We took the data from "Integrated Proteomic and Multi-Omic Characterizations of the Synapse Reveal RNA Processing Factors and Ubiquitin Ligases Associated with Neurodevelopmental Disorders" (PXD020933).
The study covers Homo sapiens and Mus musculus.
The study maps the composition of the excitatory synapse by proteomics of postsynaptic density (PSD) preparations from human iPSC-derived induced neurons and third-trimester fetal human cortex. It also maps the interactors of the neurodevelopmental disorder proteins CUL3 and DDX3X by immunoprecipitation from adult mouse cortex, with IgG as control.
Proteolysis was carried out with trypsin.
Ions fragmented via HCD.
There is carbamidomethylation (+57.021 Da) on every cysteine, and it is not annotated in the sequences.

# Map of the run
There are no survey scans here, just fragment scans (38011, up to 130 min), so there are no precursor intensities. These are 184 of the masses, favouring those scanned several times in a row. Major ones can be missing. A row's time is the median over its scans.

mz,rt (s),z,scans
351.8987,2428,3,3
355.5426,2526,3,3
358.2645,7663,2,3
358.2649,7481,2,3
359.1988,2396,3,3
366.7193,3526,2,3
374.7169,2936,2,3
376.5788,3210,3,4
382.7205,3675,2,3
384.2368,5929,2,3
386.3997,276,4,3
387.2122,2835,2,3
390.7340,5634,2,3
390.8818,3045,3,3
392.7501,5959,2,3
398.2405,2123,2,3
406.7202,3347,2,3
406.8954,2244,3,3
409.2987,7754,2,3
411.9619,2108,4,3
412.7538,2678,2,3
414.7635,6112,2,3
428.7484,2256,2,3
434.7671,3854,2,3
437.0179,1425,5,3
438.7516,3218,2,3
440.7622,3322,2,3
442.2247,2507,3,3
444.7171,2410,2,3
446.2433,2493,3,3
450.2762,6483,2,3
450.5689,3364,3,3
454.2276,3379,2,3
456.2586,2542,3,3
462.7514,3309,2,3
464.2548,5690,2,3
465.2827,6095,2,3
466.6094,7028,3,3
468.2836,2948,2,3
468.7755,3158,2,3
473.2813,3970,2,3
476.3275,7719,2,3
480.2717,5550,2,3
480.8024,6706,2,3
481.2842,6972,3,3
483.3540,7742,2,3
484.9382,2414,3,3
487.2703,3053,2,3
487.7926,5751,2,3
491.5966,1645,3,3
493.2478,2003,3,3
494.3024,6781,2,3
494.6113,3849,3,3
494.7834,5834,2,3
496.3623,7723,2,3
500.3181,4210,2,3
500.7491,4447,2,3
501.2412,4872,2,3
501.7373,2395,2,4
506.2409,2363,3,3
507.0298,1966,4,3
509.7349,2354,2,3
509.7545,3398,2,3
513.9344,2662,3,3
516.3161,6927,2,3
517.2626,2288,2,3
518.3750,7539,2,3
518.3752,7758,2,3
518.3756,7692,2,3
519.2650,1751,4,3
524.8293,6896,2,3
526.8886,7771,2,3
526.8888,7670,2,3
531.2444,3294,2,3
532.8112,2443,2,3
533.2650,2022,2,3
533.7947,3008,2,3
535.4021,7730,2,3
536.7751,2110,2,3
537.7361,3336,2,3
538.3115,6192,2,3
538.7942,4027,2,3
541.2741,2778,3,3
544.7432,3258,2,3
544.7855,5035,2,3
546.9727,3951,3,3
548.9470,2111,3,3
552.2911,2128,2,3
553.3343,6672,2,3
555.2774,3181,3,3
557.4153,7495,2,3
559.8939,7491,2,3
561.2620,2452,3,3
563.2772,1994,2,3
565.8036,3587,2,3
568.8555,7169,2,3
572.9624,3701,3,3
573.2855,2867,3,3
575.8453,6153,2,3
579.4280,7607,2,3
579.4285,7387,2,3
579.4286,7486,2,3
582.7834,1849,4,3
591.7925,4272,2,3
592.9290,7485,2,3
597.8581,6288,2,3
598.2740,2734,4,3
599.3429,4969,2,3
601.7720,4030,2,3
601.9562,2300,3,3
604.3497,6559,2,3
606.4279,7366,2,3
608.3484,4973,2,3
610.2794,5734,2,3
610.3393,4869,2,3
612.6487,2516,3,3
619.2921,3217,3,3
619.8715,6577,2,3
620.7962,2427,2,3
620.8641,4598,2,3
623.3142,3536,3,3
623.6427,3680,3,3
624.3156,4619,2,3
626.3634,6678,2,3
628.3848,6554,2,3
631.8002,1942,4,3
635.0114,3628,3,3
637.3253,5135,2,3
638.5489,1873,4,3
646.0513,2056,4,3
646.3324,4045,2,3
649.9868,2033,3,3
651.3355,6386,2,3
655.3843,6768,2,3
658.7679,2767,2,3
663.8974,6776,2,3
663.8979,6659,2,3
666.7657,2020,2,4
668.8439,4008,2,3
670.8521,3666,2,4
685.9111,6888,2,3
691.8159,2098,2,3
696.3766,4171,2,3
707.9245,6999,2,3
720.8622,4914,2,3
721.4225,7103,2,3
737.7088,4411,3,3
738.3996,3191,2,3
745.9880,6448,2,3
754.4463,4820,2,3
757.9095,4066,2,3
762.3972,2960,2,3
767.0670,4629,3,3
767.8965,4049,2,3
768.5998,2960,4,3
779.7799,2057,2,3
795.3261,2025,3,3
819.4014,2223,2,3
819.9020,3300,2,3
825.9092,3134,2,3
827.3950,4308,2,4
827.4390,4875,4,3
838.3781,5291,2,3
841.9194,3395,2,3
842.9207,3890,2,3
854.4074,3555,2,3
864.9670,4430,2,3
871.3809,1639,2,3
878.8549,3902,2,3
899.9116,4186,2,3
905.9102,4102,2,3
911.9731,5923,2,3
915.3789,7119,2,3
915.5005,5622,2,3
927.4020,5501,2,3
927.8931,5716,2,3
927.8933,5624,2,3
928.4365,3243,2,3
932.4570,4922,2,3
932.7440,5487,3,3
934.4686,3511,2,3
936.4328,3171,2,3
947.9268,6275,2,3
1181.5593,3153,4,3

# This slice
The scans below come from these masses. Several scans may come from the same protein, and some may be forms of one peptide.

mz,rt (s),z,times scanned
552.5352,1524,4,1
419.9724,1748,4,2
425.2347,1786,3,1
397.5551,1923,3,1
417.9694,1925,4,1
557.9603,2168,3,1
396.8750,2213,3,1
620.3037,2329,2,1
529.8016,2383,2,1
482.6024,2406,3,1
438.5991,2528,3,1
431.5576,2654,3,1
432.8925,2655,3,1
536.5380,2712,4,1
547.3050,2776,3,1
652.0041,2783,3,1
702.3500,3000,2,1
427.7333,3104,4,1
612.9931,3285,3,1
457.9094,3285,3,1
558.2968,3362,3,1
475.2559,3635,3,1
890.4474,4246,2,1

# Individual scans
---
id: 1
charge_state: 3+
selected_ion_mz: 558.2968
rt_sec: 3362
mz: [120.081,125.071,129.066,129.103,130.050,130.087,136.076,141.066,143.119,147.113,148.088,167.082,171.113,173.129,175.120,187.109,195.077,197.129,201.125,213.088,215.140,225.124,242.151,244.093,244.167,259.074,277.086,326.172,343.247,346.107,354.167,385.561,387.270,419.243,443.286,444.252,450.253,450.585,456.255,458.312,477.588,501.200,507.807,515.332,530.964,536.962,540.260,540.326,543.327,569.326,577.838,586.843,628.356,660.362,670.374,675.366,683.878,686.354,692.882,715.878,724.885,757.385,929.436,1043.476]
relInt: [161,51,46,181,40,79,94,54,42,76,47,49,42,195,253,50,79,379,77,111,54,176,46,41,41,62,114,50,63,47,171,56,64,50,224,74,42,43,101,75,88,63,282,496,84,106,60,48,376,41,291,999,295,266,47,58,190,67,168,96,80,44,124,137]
Rank 1: [Gln->pyro-Glu]-QLEM[Oxidation]SAEAERLKLR, 99%
From: Plectin (Plec, Q9QXS1)
Peak annotations: 175.120 y1 | 343.247 y5++ | 443.286 y7++ | 507.807 y8++ | 543.327 y9++ | 586.843 y10++ | 660.362 y11++ | 724.885 y12++ | 225.124 b2 | 354.167 b3 | 501.200 b4 | 577.838 y10-H2O++ | 692.882 y12-CH4SO++ | 715.878 y12-H2O++ | 197.129 a2 | 326.172 a3 | 536.962 parent-CH4SO+++ | 259.074 internal-EM[Oxidation]-H2O | 277.086 internal-EM[Oxidation]

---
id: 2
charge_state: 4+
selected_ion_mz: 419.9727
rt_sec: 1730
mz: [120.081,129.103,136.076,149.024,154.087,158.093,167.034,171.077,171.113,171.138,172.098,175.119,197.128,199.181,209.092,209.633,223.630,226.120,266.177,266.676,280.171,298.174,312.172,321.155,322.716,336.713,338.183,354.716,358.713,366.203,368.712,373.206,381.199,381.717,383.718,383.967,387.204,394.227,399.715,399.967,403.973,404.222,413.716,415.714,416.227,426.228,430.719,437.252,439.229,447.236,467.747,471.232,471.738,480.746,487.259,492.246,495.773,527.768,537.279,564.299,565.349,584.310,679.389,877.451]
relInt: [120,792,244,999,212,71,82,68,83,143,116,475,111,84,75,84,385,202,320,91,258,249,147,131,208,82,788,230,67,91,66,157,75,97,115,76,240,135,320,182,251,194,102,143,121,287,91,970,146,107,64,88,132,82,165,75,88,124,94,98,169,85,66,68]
Rank 1: HKPM[Oxidation]LIDM[Oxidation]NKVYR, 99%
From: Plectin (Plec, Q9QXS1)
Peak annotations: 175.119 y1 | 338.183 y2 | 437.252 y3 | 565.349 y4 | 679.389 y5 | 413.716 y6++ | 471.232 y7++ | 527.768 y8++ | 584.310 y9++ | 312.172 b5++ | 368.712 b6++ | 426.228 b7++ | 447.236 b11+++ | 158.093 y1-NH3 | 321.155 y2-NH3 | 381.717 y6-CH4SO++ | 877.451 y7-CH4SO | 439.229 y7-CH4SO++ | 495.773 y8-CH4SO++ | 492.246 b4-H2O | 403.973 parent-CH4SO++++ | 415.714 parent-NH3++++ | 136.076 Imm-Y | 404.222 parent-CH4SO++++ isotope

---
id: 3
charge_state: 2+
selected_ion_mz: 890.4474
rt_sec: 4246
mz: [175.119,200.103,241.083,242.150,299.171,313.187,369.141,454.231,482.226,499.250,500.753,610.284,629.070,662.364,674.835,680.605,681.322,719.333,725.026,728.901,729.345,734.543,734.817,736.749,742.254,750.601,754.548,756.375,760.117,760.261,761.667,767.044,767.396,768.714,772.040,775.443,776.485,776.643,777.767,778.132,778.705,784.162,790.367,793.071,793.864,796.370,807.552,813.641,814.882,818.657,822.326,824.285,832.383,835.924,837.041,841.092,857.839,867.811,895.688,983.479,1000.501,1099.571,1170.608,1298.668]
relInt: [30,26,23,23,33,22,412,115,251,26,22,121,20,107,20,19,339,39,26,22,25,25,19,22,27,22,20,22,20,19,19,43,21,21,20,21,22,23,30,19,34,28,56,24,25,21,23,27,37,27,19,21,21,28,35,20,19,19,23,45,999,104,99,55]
Rank 1: [Gln->pyro-Glu]-QEQIQAVPIANCQAAR, 99%
From: Plectin (Plec, Q9QXS1)
Peak annotations: 175.119 y1 | 719.333 y6 | 790.367 y7 | 1000.501 y9 | 500.753 y9++ | 1099.571 y10 | 1170.608 y11 | 1298.668 y12 | 241.083 b2 | 369.141 b3 | 482.226 b4 | 610.284 b5 | 681.322 b6 | 983.479 y9-NH3 | 454.231 a4 | 200.103 internal-QA | 242.150 internal-QI | 299.171 internal-QAV | 313.187 internal-IQA | 499.250 internal-EQIQ

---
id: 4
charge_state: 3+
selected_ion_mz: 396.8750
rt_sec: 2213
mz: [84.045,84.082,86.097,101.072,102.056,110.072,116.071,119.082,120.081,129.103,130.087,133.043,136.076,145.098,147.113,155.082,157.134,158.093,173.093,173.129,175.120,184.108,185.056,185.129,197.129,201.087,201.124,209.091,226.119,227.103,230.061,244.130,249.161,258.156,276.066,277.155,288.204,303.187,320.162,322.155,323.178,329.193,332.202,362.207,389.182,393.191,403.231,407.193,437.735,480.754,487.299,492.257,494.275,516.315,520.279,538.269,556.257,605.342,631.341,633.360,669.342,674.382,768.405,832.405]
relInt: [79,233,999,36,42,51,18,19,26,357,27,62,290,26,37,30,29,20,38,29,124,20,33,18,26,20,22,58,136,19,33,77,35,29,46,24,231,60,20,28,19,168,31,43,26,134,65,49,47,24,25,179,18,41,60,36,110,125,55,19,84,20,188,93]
Rank 1: IDKYLYAM[Oxidation]R, 99%
From: Hexokinase-1 (Hk1, P17710)
Peak annotations: 175.120 y1 | 322.155 y2 | 393.191 y3 | 556.257 y4 | 669.342 y5 | 832.405 y6 | 480.754 y7++ | 538.269 y8++ | 520.279 b4 | 633.360 b5 | 158.093 y1-NH3 | 258.156 y2-CH4SO | 329.193 y3-CH4SO | 492.257 y4-CH4SO | 605.342 y5-CH4SO | 768.405 y6-CH4SO | 201.124 a2 | 407.193 internal-DKY | 84.082 Imm-K-NH3 | 86.097 Imm-L/I | 136.076 Imm-Y

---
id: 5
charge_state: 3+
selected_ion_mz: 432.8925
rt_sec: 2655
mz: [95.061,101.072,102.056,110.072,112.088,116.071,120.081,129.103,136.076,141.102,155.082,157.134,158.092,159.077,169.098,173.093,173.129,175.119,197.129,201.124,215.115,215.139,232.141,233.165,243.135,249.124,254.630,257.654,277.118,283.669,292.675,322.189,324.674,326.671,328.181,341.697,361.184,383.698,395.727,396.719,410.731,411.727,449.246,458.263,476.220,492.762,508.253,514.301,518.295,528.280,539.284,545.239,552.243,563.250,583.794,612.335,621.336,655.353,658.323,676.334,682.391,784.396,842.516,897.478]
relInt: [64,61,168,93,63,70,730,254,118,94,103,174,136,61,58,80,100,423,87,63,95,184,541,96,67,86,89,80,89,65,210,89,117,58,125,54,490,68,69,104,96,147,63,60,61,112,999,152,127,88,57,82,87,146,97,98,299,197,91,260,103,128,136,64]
Rank 1: M[Oxidation]AKESLLFEGR, 99%
From: Hexokinase-1 (Hk1, P17710)
Peak annotations: 175.119 y1 | 232.141 y2 | 361.184 y3 | 508.253 y4 | 254.630 y4++ | 621.336 y5 | 476.220 b4 | 563.250 b5 | 676.334 b6 | 158.092 y1-NH3 | 215.115 y2-NH3 | 155.082 b2-CH4SO | 545.239 b5-H2O | 612.335 b6-CH4SO | 658.323 b6-H2O | 173.129 internal-SL-CO | 201.124 internal-SL | 249.124 internal-FE-CO | 277.118 internal-FE | 458.263 internal-KESL | 102.056 Imm-E | 112.088 Imm-R-NH3 | 120.081 Imm-F

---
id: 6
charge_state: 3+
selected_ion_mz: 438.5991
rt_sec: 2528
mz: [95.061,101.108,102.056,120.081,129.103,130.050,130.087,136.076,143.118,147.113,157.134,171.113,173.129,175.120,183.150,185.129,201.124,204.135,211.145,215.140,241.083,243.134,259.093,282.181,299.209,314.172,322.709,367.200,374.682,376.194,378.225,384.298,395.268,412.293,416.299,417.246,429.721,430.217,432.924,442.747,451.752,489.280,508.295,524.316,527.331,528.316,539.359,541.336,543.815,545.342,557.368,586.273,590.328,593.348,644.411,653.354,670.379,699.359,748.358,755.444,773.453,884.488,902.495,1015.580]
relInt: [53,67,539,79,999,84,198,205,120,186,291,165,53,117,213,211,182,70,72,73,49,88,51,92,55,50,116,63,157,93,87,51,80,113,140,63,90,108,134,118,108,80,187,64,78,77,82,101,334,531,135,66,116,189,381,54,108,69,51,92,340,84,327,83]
Rank 1: KVALEEVERLK, 99%
From: Plectin (Plec, Q9QXS1)
Peak annotations: 147.113 y1 | 416.299 y3 | 545.342 y4 | 644.411 y5 | 322.709 y5++ | 773.453 y6 | 902.495 y7 | 451.752 y7++ | 1015.580 y8 | 508.295 y8++ | 543.815 y9++ | 593.348 y10++ | 299.209 b3 | 412.293 b4 | 541.336 b5 | 670.379 b6 | 129.103 y1-H2O | 130.087 y1-NH3 | 527.331 y4-H2O | 528.316 y4-NH3 | 755.444 y6-H2O | 378.225 y6-H2O++ | 884.488 y7-H2O | 442.747 y7-H2O++ | 211.145 b2-NH3 | 282.181 b3-NH3 | 395.268 b4-NH3 | 653.354 b6-NH3 | 101.108 a1 | 384.298 a4 | 432.924 parent-NH3+++ | 143.118 internal-VA-CO | 157.134 internal-AL-CO | 171.113 internal-VA | 185.129 internal-AL | 215.140 internal-LE-CO | 241.083 internal-EE-H2O | 243.134 internal-LE | 259.093 internal-EE | 314.172 internal-ALE | 102.056 Imm-E

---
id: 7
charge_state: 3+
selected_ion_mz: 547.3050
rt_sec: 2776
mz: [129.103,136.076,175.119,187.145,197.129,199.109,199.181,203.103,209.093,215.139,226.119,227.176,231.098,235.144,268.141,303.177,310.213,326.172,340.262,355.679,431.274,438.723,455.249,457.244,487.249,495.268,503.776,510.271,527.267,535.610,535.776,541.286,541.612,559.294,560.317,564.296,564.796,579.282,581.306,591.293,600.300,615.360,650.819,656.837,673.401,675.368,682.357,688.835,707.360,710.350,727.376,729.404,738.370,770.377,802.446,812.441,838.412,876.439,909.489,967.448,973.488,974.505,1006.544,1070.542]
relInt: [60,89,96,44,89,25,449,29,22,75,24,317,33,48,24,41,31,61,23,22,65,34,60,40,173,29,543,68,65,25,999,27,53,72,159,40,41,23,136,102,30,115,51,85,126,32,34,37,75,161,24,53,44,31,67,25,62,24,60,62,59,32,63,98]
Rank 1: ILLTEPPM[Oxidation]NPTKNR, 90%
From: Actin-related protein 2 (Actr2, P61161)
Peak annotations: 175.119 y1 | 615.360 y5 | 729.404 y6 | 876.439 y7 | 438.723 y7++ | 973.488 y8 | 487.249 y8++ | 1070.542 y9 | 535.776 y9++ | 600.300 y10++ | 650.819 y11++ | 707.360 y12++ | 227.176 b2 | 340.262 b3 | 812.441 y7-CH4SO | 909.489 y8-CH4SO | 455.249 y8-CH4SO++ | 1006.544 y9-CH4SO | 503.776 y9-CH4SO++ | 527.267 y9-NH3++ | 591.293 y10-H2O++ | 675.368 y12-CH4SO++ | 199.181 a2 | 187.145 internal-LT-CO | 197.129 internal-LT-H2O | 199.109 internal-PT | 203.103 internal-TE-CO | 215.139 internal-LT | 231.098 internal-TE

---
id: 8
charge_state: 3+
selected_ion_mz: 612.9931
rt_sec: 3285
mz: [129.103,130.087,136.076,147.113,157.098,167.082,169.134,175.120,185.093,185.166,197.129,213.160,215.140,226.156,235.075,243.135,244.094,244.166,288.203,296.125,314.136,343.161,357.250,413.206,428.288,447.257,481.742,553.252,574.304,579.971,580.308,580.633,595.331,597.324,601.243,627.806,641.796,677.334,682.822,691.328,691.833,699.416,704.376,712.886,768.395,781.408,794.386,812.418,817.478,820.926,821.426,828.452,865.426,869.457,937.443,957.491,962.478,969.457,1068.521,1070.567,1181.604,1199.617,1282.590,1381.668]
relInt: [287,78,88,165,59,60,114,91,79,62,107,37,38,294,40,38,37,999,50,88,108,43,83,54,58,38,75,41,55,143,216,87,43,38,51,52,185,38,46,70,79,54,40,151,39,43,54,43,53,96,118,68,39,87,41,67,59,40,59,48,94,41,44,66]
Rank 1: VPSEPKELEENEVIPK, 99%
From: Syndecan-4 (Sdc4, O35988)
Peak annotations: 147.113 y1 | 244.166 y2 | 357.250 y3 | 699.416 y6 | 828.452 y7 | 957.491 y8 | 1070.567 y9 | 1199.617 y10 | 712.886 y12++ | 820.926 y14++ | 869.457 y15++ | 579.971 y15+++ | 197.129 b2 | 413.206 b4 | 1381.668 b12 | 691.328 b12++ | 129.103 y1-H2O | 130.087 y1-NH3 | 226.156 y2-H2O | 1181.604 y10-H2O | 704.376 y12-NH3++ | 768.395 y13-H2O++ | 812.418 y14-NH3++ | 682.822 b12-NH3++ | 169.134 a2 | 157.098 internal-PS-CO | 167.082 internal-PS-H2O | 185.093 internal-PS | 185.166 internal-VI-CO | 213.160 internal-VI | 215.140 internal-EL-CO | 243.135 internal-EL | 244.094 internal-EN | 296.125 internal-PSE-H2O | 314.136 internal-PSE | 343.161 internal-NEV | 597.324 internal-PKELE | 580.308 y15+++ isotope | 691.833 b12++ isotope | 821.426 y14++ isotope

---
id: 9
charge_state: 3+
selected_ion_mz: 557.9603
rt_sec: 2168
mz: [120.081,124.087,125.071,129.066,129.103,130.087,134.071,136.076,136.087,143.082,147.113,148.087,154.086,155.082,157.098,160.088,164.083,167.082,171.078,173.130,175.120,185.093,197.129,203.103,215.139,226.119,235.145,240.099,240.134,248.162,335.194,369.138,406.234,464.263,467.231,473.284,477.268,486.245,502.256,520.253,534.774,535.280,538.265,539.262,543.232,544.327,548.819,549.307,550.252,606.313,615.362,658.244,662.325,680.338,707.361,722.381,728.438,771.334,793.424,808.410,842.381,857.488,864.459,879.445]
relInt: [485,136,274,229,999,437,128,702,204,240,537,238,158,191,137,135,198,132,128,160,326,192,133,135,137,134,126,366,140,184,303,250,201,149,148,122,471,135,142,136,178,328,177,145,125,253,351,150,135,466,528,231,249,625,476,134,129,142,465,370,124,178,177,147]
Rank 1: AALAHSEIATTQ[Deamidated]AASTK, 99%
From: Plectin (Plec, Q9QXS1)
Peak annotations: 147.113 y1 | 248.162 y2 | 335.194 y3 | 406.234 y4 | 477.268 y5 | 606.313 y6 | 707.361 y7 | 808.410 y8 | 879.445 y9 | 143.082 b2 | 464.263 b5 | 680.338 b7 | 793.424 b8 | 864.459 b9 | 129.103 y1-H2O | 130.087 y1-NH3 | 125.071 b2-H2O | 662.325 b7-H2O

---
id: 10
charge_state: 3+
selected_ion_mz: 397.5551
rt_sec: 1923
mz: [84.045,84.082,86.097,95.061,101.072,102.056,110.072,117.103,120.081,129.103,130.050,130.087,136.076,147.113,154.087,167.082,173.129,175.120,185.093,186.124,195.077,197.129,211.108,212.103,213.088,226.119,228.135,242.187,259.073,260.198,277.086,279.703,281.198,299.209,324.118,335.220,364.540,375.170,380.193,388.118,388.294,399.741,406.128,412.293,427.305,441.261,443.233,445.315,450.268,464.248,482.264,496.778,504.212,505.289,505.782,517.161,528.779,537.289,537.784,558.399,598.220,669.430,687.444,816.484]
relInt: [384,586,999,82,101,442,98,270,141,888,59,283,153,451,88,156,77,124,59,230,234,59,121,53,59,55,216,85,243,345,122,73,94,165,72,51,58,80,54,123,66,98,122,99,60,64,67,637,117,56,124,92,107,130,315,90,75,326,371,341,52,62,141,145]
Rank 1: VQM[Oxidation]EELGKLK, 99%
From: Plectin (Plec, Q9QXS1)
Peak annotations: 147.113 y1 | 260.198 y2 | 388.294 y3 | 445.315 y4 | 558.399 y5 | 279.703 y5++ | 687.444 y6 | 816.484 y7 | 482.264 y8++ | 228.135 b2 | 375.170 b3 | 504.212 b4 | 129.103 y1-H2O | 130.087 y1-NH3 | 242.187 y2-H2O | 427.305 y4-H2O | 669.430 y6-H2O | 335.220 y6-H2O++ | 399.741 y7-H2O++ | 450.268 y8-CH4SO++ | 537.289 y9-H2O++ | 537.784 y9-NH3++ | 211.108 b2-NH3 | 186.124 internal-GK | 259.073 internal-M[Oxidation]E-H2O | 277.086 internal-M[Oxidation]E | 299.209 internal-LGK | 388.118 internal-M[Oxidation]EE-H2O | 406.128 internal-M[Oxidation]EE | 412.293 internal-LGKL | 84.045 Imm-E-H2O | 84.082 Imm-K-NH3 | 86.097 Imm-L/I | 101.072 Imm-Q | 102.056 Imm-E

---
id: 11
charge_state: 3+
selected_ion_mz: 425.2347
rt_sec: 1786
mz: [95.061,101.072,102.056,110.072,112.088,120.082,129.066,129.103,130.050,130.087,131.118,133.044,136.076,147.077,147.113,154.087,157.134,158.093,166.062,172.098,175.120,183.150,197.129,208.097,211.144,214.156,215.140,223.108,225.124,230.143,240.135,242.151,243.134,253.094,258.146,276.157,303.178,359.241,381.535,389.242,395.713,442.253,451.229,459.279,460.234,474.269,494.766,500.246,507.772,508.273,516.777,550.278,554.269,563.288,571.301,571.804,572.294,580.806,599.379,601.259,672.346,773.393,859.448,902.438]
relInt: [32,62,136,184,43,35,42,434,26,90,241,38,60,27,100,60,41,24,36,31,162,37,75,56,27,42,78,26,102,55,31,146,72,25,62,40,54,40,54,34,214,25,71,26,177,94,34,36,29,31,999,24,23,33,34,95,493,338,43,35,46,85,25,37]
Rank 1: LQLETTERQR, 99%
From: Plectin (Plec, Q9QXS1)
Peak annotations: 175.120 y1 | 303.178 y2 | 459.279 y3 | 230.143 y3++ | 395.713 y6++ | 460.234 y7++ | 516.777 y8++ | 580.806 y9++ | 242.151 b2 | 158.093 y1-NH3 | 442.253 y3-NH3 | 571.301 y4-NH3 | 672.346 y5-NH3 | 773.393 y6-NH3 | 902.438 y7-NH3 | 451.229 y7-H2O++ | 507.772 y8-H2O++ | 571.804 y9-H2O++ | 572.294 y9-NH3++ | 225.124 b2-NH3 | 214.156 a2 | 215.140 internal-LE-CO | 243.134 internal-LE | 101.072 Imm-Q | 102.056 Imm-E | 112.088 Imm-R-NH3 | 508.273 y8-H2O++ isotope

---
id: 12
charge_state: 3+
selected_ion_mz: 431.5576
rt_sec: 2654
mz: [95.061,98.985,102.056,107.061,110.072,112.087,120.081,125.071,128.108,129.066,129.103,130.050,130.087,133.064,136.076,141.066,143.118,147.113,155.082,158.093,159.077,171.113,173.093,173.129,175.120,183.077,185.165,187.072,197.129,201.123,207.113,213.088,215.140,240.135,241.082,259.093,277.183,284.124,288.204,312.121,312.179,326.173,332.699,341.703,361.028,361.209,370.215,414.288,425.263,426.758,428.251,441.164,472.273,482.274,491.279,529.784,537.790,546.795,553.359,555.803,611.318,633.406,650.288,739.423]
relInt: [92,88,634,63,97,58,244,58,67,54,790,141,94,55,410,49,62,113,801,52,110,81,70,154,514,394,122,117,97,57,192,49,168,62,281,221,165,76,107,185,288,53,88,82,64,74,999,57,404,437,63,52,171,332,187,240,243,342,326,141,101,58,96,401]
Rank 1: [Gln->pyro-Glu]-QAEEIGEKLHR, 99%
From: Plectin (Plec, Q9QXS1)
Peak annotations: 175.120 y1 | 312.179 y2 | 425.263 y3 | 553.359 y4 | 277.183 y4++ | 341.703 y5++ | 739.423 y6 | 370.215 y6++ | 426.758 y7++ | 491.279 y8++ | 555.803 y9++ | 183.077 b2 | 312.121 b3 | 441.164 b4 | 158.093 y1-NH3 | 332.699 y5-H2O++ | 361.209 y6-H2O++ | 482.274 y8-H2O++ | 546.795 y9-H2O++ | 155.082 a2 | 284.124 a3 | 143.118 internal-IG-CO | 159.077 internal-GE-CO | 171.113 internal-IG | 187.072 internal-GE | 241.082 internal-EE-H2O | 259.093 internal-EE | 428.251 internal-IGEK | 102.056 Imm-E | 110.072 Imm-H | 112.087 Imm-R-NH3

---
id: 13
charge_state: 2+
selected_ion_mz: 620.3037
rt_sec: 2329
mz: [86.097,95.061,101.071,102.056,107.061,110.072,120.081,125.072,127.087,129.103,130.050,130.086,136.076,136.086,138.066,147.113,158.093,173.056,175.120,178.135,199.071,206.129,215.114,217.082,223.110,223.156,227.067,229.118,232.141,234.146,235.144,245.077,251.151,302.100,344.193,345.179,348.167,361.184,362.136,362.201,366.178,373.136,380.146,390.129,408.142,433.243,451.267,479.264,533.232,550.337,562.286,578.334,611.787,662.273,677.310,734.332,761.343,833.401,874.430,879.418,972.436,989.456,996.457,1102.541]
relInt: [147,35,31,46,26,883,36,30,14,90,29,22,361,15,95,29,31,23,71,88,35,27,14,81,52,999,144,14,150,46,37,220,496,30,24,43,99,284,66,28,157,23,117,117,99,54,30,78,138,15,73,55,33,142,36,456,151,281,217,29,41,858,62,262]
Rank 1: HIDLVEGDEGR, 99%
From: Hexokinase-1 (Hk1, P17710)
Peak annotations: 175.120 y1 | 232.141 y2 | 361.184 y3 | 533.232 y5 | 662.273 y6 | 761.343 y7 | 874.430 y8 | 989.456 y9 | 1102.541 y10 | 251.151 b2 | 366.178 b3 | 479.264 b4 | 578.334 b5 | 879.418 b8 | 158.093 y1-NH3 | 215.114 y2-NH3 | 972.436 y9-NH3 | 348.167 b3-H2O | 223.156 a2 | 451.267 a4 | 550.337 a5 | 611.787 parent-NH3++ | 173.056 internal-GD | 217.082 internal-DE-CO | 227.067 internal-DE-H2O | 229.118 internal-ID | 245.077 internal-DE | 302.100 internal-EGD | 86.097 Imm-L/I | 102.056 Imm-E | 110.072 Imm-H

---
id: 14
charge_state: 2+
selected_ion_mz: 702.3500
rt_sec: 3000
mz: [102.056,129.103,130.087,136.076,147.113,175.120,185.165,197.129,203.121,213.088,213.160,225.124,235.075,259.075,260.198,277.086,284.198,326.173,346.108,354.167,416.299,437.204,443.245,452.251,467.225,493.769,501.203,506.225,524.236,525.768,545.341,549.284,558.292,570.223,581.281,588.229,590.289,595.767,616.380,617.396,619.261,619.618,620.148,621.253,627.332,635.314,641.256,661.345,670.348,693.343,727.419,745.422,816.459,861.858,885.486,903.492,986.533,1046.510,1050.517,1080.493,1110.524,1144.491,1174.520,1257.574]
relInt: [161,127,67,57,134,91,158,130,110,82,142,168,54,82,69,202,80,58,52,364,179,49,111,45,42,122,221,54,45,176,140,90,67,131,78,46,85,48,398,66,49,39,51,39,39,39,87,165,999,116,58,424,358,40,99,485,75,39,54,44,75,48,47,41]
Relative to scan 1, this peptide measures about 269.18 Da lighter. The peaks in common include scan 1's b2, b3 and b4. Moved by the same mass, divided by the ion's charge: that scan's y10++ to 452.251 (y8++ here), y11++ to 525.768 (y9++ here), y12++ to 590.289 (y10++ here).
Rank 1: [Gln->pyro-Glu]-QLEM[Oxidation]SAEAERLK, 99%
From: Plectin (Plec, Q9QXS1)
Peak annotations: 147.113 y1 | 260.198 y2 | 416.299 y3 | 545.341 y4 | 616.380 y5 | 745.422 y6 | 816.459 y7 | 903.492 y8 | 452.251 y8++ | 525.768 y9++ | 590.289 y10++ | 225.124 b2 | 354.167 b3 | 501.203 b4 | 588.229 b5 | 1144.491 b10 | 1257.574 b11 | 129.103 y1-H2O | 130.087 y1-NH3 | 727.419 y6-H2O | 885.486 y8-H2O | 443.245 y8-H2O++ | 986.533 y9-CH4SO | 493.769 y9-CH4SO++ | 558.292 y10-CH4SO++ | 581.281 y10-H2O++ | 437.204 b4-CH4SO | 524.236 b5-CH4SO | 570.223 b5-H2O | 641.256 b6-H2O | 1080.493 b10-CH4SO | 197.129 a2 | 326.173 a3 | 670.348 parent-CH4SO++ | 693.343 parent-H2O++ | 235.075 internal-M[Oxidation]S | 259.075 internal-EM[Oxidation]-H2O | 277.086 internal-EM[Oxidation] | 102.056 Imm-E

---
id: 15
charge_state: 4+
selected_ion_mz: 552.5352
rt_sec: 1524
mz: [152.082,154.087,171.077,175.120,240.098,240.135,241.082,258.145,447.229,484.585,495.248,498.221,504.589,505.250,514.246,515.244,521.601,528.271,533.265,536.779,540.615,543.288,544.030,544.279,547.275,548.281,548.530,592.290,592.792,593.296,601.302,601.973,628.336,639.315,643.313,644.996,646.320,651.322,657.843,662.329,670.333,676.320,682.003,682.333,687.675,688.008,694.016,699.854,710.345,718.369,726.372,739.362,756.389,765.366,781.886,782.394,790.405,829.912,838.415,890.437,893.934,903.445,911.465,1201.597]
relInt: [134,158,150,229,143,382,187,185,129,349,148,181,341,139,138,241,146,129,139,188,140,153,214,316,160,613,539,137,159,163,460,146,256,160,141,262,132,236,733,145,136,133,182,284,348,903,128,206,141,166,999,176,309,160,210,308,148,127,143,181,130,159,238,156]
Rank 1: KQEELQHLEQQRQQQEK, 99%
From: Plectin (Plec, Q9QXS1)
Peak annotations: 536.779 y8++ | 1201.597 y9 | 601.302 y9++ | 657.843 y10++ | 726.372 y11++ | 484.585 y11+++ | 790.405 y12++ | 911.465 y14++ | 515.244 b4 | 628.336 b5 | 756.389 b6 | 447.229 b7++ | 601.973 b14+++ | 687.675 b16+++ | 258.145 y2-H2O | 643.313 y5-NH3 | 528.271 y8-NH3++ | 592.290 y9-H2O++ | 592.792 y9-NH3++ | 781.886 y12-NH3++ | 240.135 b2-NH3 | 498.221 b4-NH3 | 739.362 b6-NH3 | 829.912 b13-NH3++ | 893.934 b14-NH3++ | 548.281 parent-NH3++++ | 548.530 parent-NH3++++ isotope | 593.296 y9-NH3++ isotope | 782.394 y12-NH3++ isotope

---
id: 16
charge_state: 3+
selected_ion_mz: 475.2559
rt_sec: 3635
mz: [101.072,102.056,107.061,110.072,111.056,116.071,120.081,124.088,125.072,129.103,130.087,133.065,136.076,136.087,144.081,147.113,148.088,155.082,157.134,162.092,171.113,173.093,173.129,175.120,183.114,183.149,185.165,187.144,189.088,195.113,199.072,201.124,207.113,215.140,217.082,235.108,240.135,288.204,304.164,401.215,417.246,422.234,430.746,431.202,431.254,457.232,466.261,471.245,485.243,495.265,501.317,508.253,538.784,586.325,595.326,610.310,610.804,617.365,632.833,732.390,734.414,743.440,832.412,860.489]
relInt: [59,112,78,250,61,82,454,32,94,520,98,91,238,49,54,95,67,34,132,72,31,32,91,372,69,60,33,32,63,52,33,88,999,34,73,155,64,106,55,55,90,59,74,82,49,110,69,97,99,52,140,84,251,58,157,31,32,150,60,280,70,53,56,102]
Rank 1: SFLSEKDSLLQ[Deamidated]R, 99%
From: Plectin (Plec, Q9QXS1)
Peak annotations: 175.120 y1 | 304.164 y2 | 417.246 y3 | 617.365 y5 | 732.390 y6 | 860.489 y7 | 430.746 y7++ | 495.265 y8++ | 538.784 y9++ | 595.326 y10++ | 235.108 b2 | 422.234 y7-NH3++ | 586.325 y10-H2O++ | 207.113 a2 | 173.129 internal-LS-CO | 183.114 internal-LS-H2O | 189.088 internal-SE-CO | 199.072 internal-SE-H2O | 201.124 internal-LS | 217.082 internal-SE | 102.056 Imm-E | 120.081 Imm-F

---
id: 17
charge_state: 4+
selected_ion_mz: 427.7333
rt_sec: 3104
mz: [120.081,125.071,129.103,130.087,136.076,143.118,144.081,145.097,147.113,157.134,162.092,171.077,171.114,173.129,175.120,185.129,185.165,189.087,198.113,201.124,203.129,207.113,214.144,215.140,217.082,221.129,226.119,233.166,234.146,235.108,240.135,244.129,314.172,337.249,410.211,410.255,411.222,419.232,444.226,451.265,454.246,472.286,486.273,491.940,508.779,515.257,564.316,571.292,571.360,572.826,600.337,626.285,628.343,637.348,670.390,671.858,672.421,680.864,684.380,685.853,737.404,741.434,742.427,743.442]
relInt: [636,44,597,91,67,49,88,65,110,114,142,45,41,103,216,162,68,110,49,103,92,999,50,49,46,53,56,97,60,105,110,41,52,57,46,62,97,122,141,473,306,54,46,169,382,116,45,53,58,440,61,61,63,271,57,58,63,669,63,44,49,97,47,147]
Relative to scan 16, the neutral mass is about 284.16 Da heavier. Shared peaks include scan 16's b2 and y1. Moved by the same mass, divided by the ion's charge: that scan's y7++ to 572.826 (y9++ here), y8++ to 637.348 (y10++ here), y9++ to 680.864 (y11++ here), y10++ to 737.404 (y12++ here).
Rank 1: SFLSEKDSLLQRER, 99%
From: Plectin (Plec, Q9QXS1)
Peak annotations: 175.120 y1 | 451.265 y7++ | 508.779 y8++ | 572.826 y9++ | 637.348 y10++ | 680.864 y11++ | 454.246 y11+++ | 737.404 y12++ | 491.940 y12+++ | 235.108 b2 | 571.292 y4-NH3 | 684.380 y5-NH3 | 564.316 y9-NH3++ | 628.343 y10-H2O++ | 671.858 y11-H2O++ | 207.113 a2 | 173.129 internal-LS-CO | 189.087 internal-SE-CO | 201.124 internal-LS | 217.082 internal-SE | 244.129 internal-KD | 120.081 Imm-F

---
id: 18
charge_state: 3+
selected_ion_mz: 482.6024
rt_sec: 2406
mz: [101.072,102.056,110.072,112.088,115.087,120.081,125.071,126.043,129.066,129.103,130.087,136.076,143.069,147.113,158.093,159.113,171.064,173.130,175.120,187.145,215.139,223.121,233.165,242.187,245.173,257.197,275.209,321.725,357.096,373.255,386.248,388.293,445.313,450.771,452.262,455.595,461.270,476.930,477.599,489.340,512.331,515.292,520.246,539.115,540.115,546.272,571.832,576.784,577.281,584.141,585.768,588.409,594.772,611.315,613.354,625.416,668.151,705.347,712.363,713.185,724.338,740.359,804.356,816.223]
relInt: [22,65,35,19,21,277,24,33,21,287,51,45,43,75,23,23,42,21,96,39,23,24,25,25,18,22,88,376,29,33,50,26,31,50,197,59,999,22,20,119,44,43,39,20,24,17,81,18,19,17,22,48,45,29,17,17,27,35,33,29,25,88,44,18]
Rank 1: M[Oxidation]RIEEEIRVVR, 99%
From: Plectin (Plec, Q9QXS1)
Peak annotations: 175.120 y1 | 373.255 y3 | 321.725 y5++ | 386.248 y6++ | 450.771 y7++ | 515.292 y8++ | 571.832 y9++ | 546.272 b4 | 804.356 b6 | 158.093 y1-NH3 | 512.331 y4-NH3 | 625.416 y5-NH3 | 611.315 b5-CH4SO | 740.359 b6-CH4SO | 461.270 parent-CH4SO+++ | 476.930 parent-NH3+++ | 102.056 Imm-E | 112.088 Imm-R-NH3

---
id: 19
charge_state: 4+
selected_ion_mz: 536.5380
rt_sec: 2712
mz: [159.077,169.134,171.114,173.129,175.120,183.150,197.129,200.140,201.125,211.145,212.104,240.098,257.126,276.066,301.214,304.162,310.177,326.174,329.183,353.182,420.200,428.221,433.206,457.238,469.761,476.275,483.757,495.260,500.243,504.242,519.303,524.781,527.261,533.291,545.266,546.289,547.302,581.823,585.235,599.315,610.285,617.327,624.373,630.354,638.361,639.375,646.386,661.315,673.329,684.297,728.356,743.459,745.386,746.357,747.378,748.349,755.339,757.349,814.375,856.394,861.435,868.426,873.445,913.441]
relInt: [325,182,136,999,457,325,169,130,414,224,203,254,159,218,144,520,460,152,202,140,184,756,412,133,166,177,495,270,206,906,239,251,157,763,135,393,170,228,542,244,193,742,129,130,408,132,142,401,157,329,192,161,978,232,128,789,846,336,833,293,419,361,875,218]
Rank 1: NPAHPVRGHVPLIAVCDYK, 99%
From: Plectin (Plec, Q9QXS1)
Peak annotations: 310.177 y2 | 585.235 y4 | 684.297 y5 | 755.339 y6 | 868.426 y7 | 212.104 b2 | 420.200 b4 | 483.757 b9++ | 533.291 b10++ | 581.823 b11++ | 638.361 b12++ | 524.781 b10-NH3++
Another precursor seems to contribute: SLQQLAEER, charge 2, m/z 537.28; its peaks: 175.120 y1 | 201.125 b2 | 304.162 y2 | 329.183 b3 | 433.206 y3 | 504.242 y4 | 617.327 y5 | 745.386 y6 | 873.445 y7

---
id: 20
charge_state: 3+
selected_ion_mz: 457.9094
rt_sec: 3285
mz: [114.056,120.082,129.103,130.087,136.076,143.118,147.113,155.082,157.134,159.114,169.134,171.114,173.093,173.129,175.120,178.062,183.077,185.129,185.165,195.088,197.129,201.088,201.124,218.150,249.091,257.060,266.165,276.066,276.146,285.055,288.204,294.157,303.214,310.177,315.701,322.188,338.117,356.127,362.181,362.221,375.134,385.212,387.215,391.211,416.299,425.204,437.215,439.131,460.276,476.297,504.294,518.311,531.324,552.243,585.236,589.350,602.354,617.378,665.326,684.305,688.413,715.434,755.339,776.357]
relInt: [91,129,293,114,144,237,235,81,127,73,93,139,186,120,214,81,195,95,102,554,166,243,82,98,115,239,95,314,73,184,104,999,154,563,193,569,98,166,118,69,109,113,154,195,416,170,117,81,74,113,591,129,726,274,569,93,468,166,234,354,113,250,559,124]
Relative to scan 19, this peptide measures about 771.42 Da lighter. Recurring here: that scan's y2, y4, y5 and y6.
Rank 1: GHVPLIAVCDYK, 99%
From: Plectin (Plec, Q9QXS1)
Peak annotations: 147.113 y1 | 310.177 y2 | 425.204 y3 | 585.236 y4 | 684.305 y5 | 755.339 y6 | 195.088 b2 | 294.157 b3 | 391.211 b4 | 504.294 b5 | 617.378 b6 | 688.413 b7 | 129.103 y1-H2O | 130.087 y1-NH3 | 276.146 b3-H2O | 266.165 a3 | 476.297 a5 | 375.134 internal-VCD | 439.131 internal-CDY | 136.076 Imm-Y

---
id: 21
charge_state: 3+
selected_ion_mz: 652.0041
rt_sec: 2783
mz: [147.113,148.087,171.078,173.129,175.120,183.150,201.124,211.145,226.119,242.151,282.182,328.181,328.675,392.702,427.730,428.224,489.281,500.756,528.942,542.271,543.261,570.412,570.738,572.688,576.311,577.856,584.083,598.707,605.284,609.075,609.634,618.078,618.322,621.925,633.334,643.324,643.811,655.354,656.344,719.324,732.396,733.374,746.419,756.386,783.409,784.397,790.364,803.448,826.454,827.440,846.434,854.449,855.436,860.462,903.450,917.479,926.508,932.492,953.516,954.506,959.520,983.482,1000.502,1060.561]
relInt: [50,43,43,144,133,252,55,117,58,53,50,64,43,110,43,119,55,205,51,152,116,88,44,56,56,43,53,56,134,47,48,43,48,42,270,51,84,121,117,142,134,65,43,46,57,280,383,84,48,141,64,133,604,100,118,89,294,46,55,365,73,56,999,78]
Against scan 3, this peptide measures about 174.11 Da heavier. Recurring here: scan 3's y1, y6, y7, y9 and y9++. Moved by the same mass: scan 3's b5 to 784.397 (b6 here), b6 to 855.436 (b7 here).
Rank 1: RQEQIQ[Deamidated]AVPIANCQAAR, 95%
From: Plectin (Plec, Q9QXS1)
Peak annotations: 175.120 y1 | 605.284 y5 | 719.324 y6 | 790.364 y7 | 903.450 y8 | 1000.502 y9 | 500.756 y9++ | 542.271 b4 | 655.354 b5 | 328.181 b5++ | 784.397 b6 | 392.702 b6++ | 855.436 b7 | 428.224 b7++ | 954.506 b8 | 983.482 y9-NH3 | 827.440 a7 | 926.508 a8 | 183.150 internal-PI-CO | 211.145 internal-PI | 242.151 internal-QI | 282.182 internal-PIA

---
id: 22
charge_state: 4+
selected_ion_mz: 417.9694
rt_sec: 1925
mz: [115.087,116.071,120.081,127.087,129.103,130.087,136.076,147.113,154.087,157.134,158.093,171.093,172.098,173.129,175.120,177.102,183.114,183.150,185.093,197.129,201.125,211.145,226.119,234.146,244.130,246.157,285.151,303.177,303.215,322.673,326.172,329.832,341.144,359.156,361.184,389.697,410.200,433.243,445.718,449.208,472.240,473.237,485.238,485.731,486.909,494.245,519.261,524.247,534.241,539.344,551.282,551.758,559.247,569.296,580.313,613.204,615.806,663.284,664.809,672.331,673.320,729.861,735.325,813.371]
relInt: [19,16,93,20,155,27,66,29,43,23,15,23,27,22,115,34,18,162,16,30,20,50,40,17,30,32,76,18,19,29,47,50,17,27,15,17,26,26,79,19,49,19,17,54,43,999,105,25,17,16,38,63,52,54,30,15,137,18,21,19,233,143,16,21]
Rank 1: LPLDKDPARECAQR, 99%
From: Plectin (Plec, Q9QXS1)
Peak annotations: 175.120 y1 | 303.177 y2 | 534.241 y4 | 663.284 y5 | 410.200 y6++ | 445.718 y7++ | 494.245 y8++ | 329.832 y8+++ | 551.758 y9++ | 615.806 y10++ | 673.320 y11++ | 729.861 y12++ | 486.909 y12+++ | 519.261 y13+++ | 389.697 y13++++ | 211.145 b2 | 158.093 y1-NH3 | 485.238 y8-H2O++ | 485.731 y8-NH3++ | 664.809 y11-NH3++ | 183.150 a2 | 244.130 internal-DK | 326.172 internal-PLD | 359.156 internal-DKD | 472.240 internal-LDKD | 569.296 internal-PLDKD

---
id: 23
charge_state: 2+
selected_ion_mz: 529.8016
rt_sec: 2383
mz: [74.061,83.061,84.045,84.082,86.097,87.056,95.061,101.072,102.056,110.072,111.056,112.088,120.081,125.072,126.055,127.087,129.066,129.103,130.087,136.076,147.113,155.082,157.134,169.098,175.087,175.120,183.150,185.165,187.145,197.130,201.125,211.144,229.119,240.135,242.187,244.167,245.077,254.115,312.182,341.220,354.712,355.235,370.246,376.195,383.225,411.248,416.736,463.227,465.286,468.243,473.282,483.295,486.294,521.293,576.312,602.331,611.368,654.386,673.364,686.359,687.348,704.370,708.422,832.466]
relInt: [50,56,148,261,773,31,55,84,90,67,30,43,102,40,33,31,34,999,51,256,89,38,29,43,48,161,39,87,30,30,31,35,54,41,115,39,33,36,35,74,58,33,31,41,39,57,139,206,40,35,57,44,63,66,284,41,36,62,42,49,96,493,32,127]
Rank 1: [Acetyl]-ALKQISSNR, 99%
From: S-formylglutathione hydrolase (Esd, Q9R0P3)
Peak annotations: 175.120 y1 | 376.195 y3 | 463.227 y4 | 576.312 y5 | 704.370 y6 | 832.466 y7 | 416.736 y7++ | 473.282 y8++ | 355.235 b3 | 483.295 b4 | 686.359 y6-H2O | 687.348 y6-NH3 | 465.286 b4-H2O | 521.293 parent-NH3++ | 201.125 internal-IS | 242.187 internal-LK | 370.246 internal-LKQ | 84.045 Imm-Q-NH3 | 84.082 Imm-K-NH3 | 86.097 Imm-L/I | 87.056 Imm-N | 101.072 Imm-Q | 112.088 Imm-R-NH3

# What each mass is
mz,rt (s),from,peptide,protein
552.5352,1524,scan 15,KQEELQHLEQQRQQQEK,Plec
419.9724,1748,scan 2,HKPM[Oxidation]LIDM[Oxidation]NKVYR,Plec
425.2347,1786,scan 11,LQLETTERQR,Plec
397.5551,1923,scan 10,VQM[Oxidation]EELGKLK,Plec
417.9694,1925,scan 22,LPLDKDPARECAQR,Plec
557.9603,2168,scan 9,AALAHSEIATTQ[Deamidated]AASTK,Plec
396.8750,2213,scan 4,IDKYLYAM[Oxidation]R,Hk1
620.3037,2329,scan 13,HIDLVEGDEGR,Hk1
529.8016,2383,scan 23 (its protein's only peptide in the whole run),[Acetyl]-ALKQISSNR,Esd (rests on one peptide)
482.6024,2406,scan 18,M[Oxidation]RIEEEIRVVR,Plec
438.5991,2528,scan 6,KVALEEVERLK,Plec
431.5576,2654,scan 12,[Gln->pyro-Glu]-QAEEIGEKLHR,Plec
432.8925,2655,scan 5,M[Oxidation]AKESLLFEGR,Hk1
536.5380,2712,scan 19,NPAHPVRGHVPLIAVCDYK,Plec
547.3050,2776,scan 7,ILLTEPPM[Oxidation]NPTKNR,Actr2
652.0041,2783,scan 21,RQEQIQ[Deamidated]AVPIANCQAAR,Plec
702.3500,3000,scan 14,[Gln->pyro-Glu]-QLEM[Oxidation]SAEAERLK,Plec
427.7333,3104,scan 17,SFLSEKDSLLQRER,Plec
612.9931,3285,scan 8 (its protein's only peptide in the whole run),VPSEPKELEENEVIPK,Sdc4 (rests on one peptide)
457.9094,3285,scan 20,GHVPLIAVCDYK,Plec
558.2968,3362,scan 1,[Gln->pyro-Glu]-QLEM[Oxidation]SAEAERLKLR,Plec
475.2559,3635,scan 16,SFLSEKDSLLQ[Deamidated]R,Plec
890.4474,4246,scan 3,[Gln->pyro-Glu]-QEQIQAVPIANCQAAR,Plec

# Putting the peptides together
- Scans 1, 2, 3, 6, 9, 10, 11, 12, 14, 15, 16, 17, 18, 19, 20, 21 and 22: 17 peptides of Plectin (Plec, Q9QXS1). These scans cover residues 348-360, 943-961, 1154-1167, 1374-1390, 1593-1613, 2150-2160, 2380-2389, 2520-2533, 2554-2564, 2639-2652, 2714-2730 and 2752-2768 of its 4691 residues.
- Scans 4, 5 and 13: 3 peptides of Hexokinase-1 (Hk1, P17710). These scans cover residues 78-86, 300-310 and 369-379 of its 974 residues.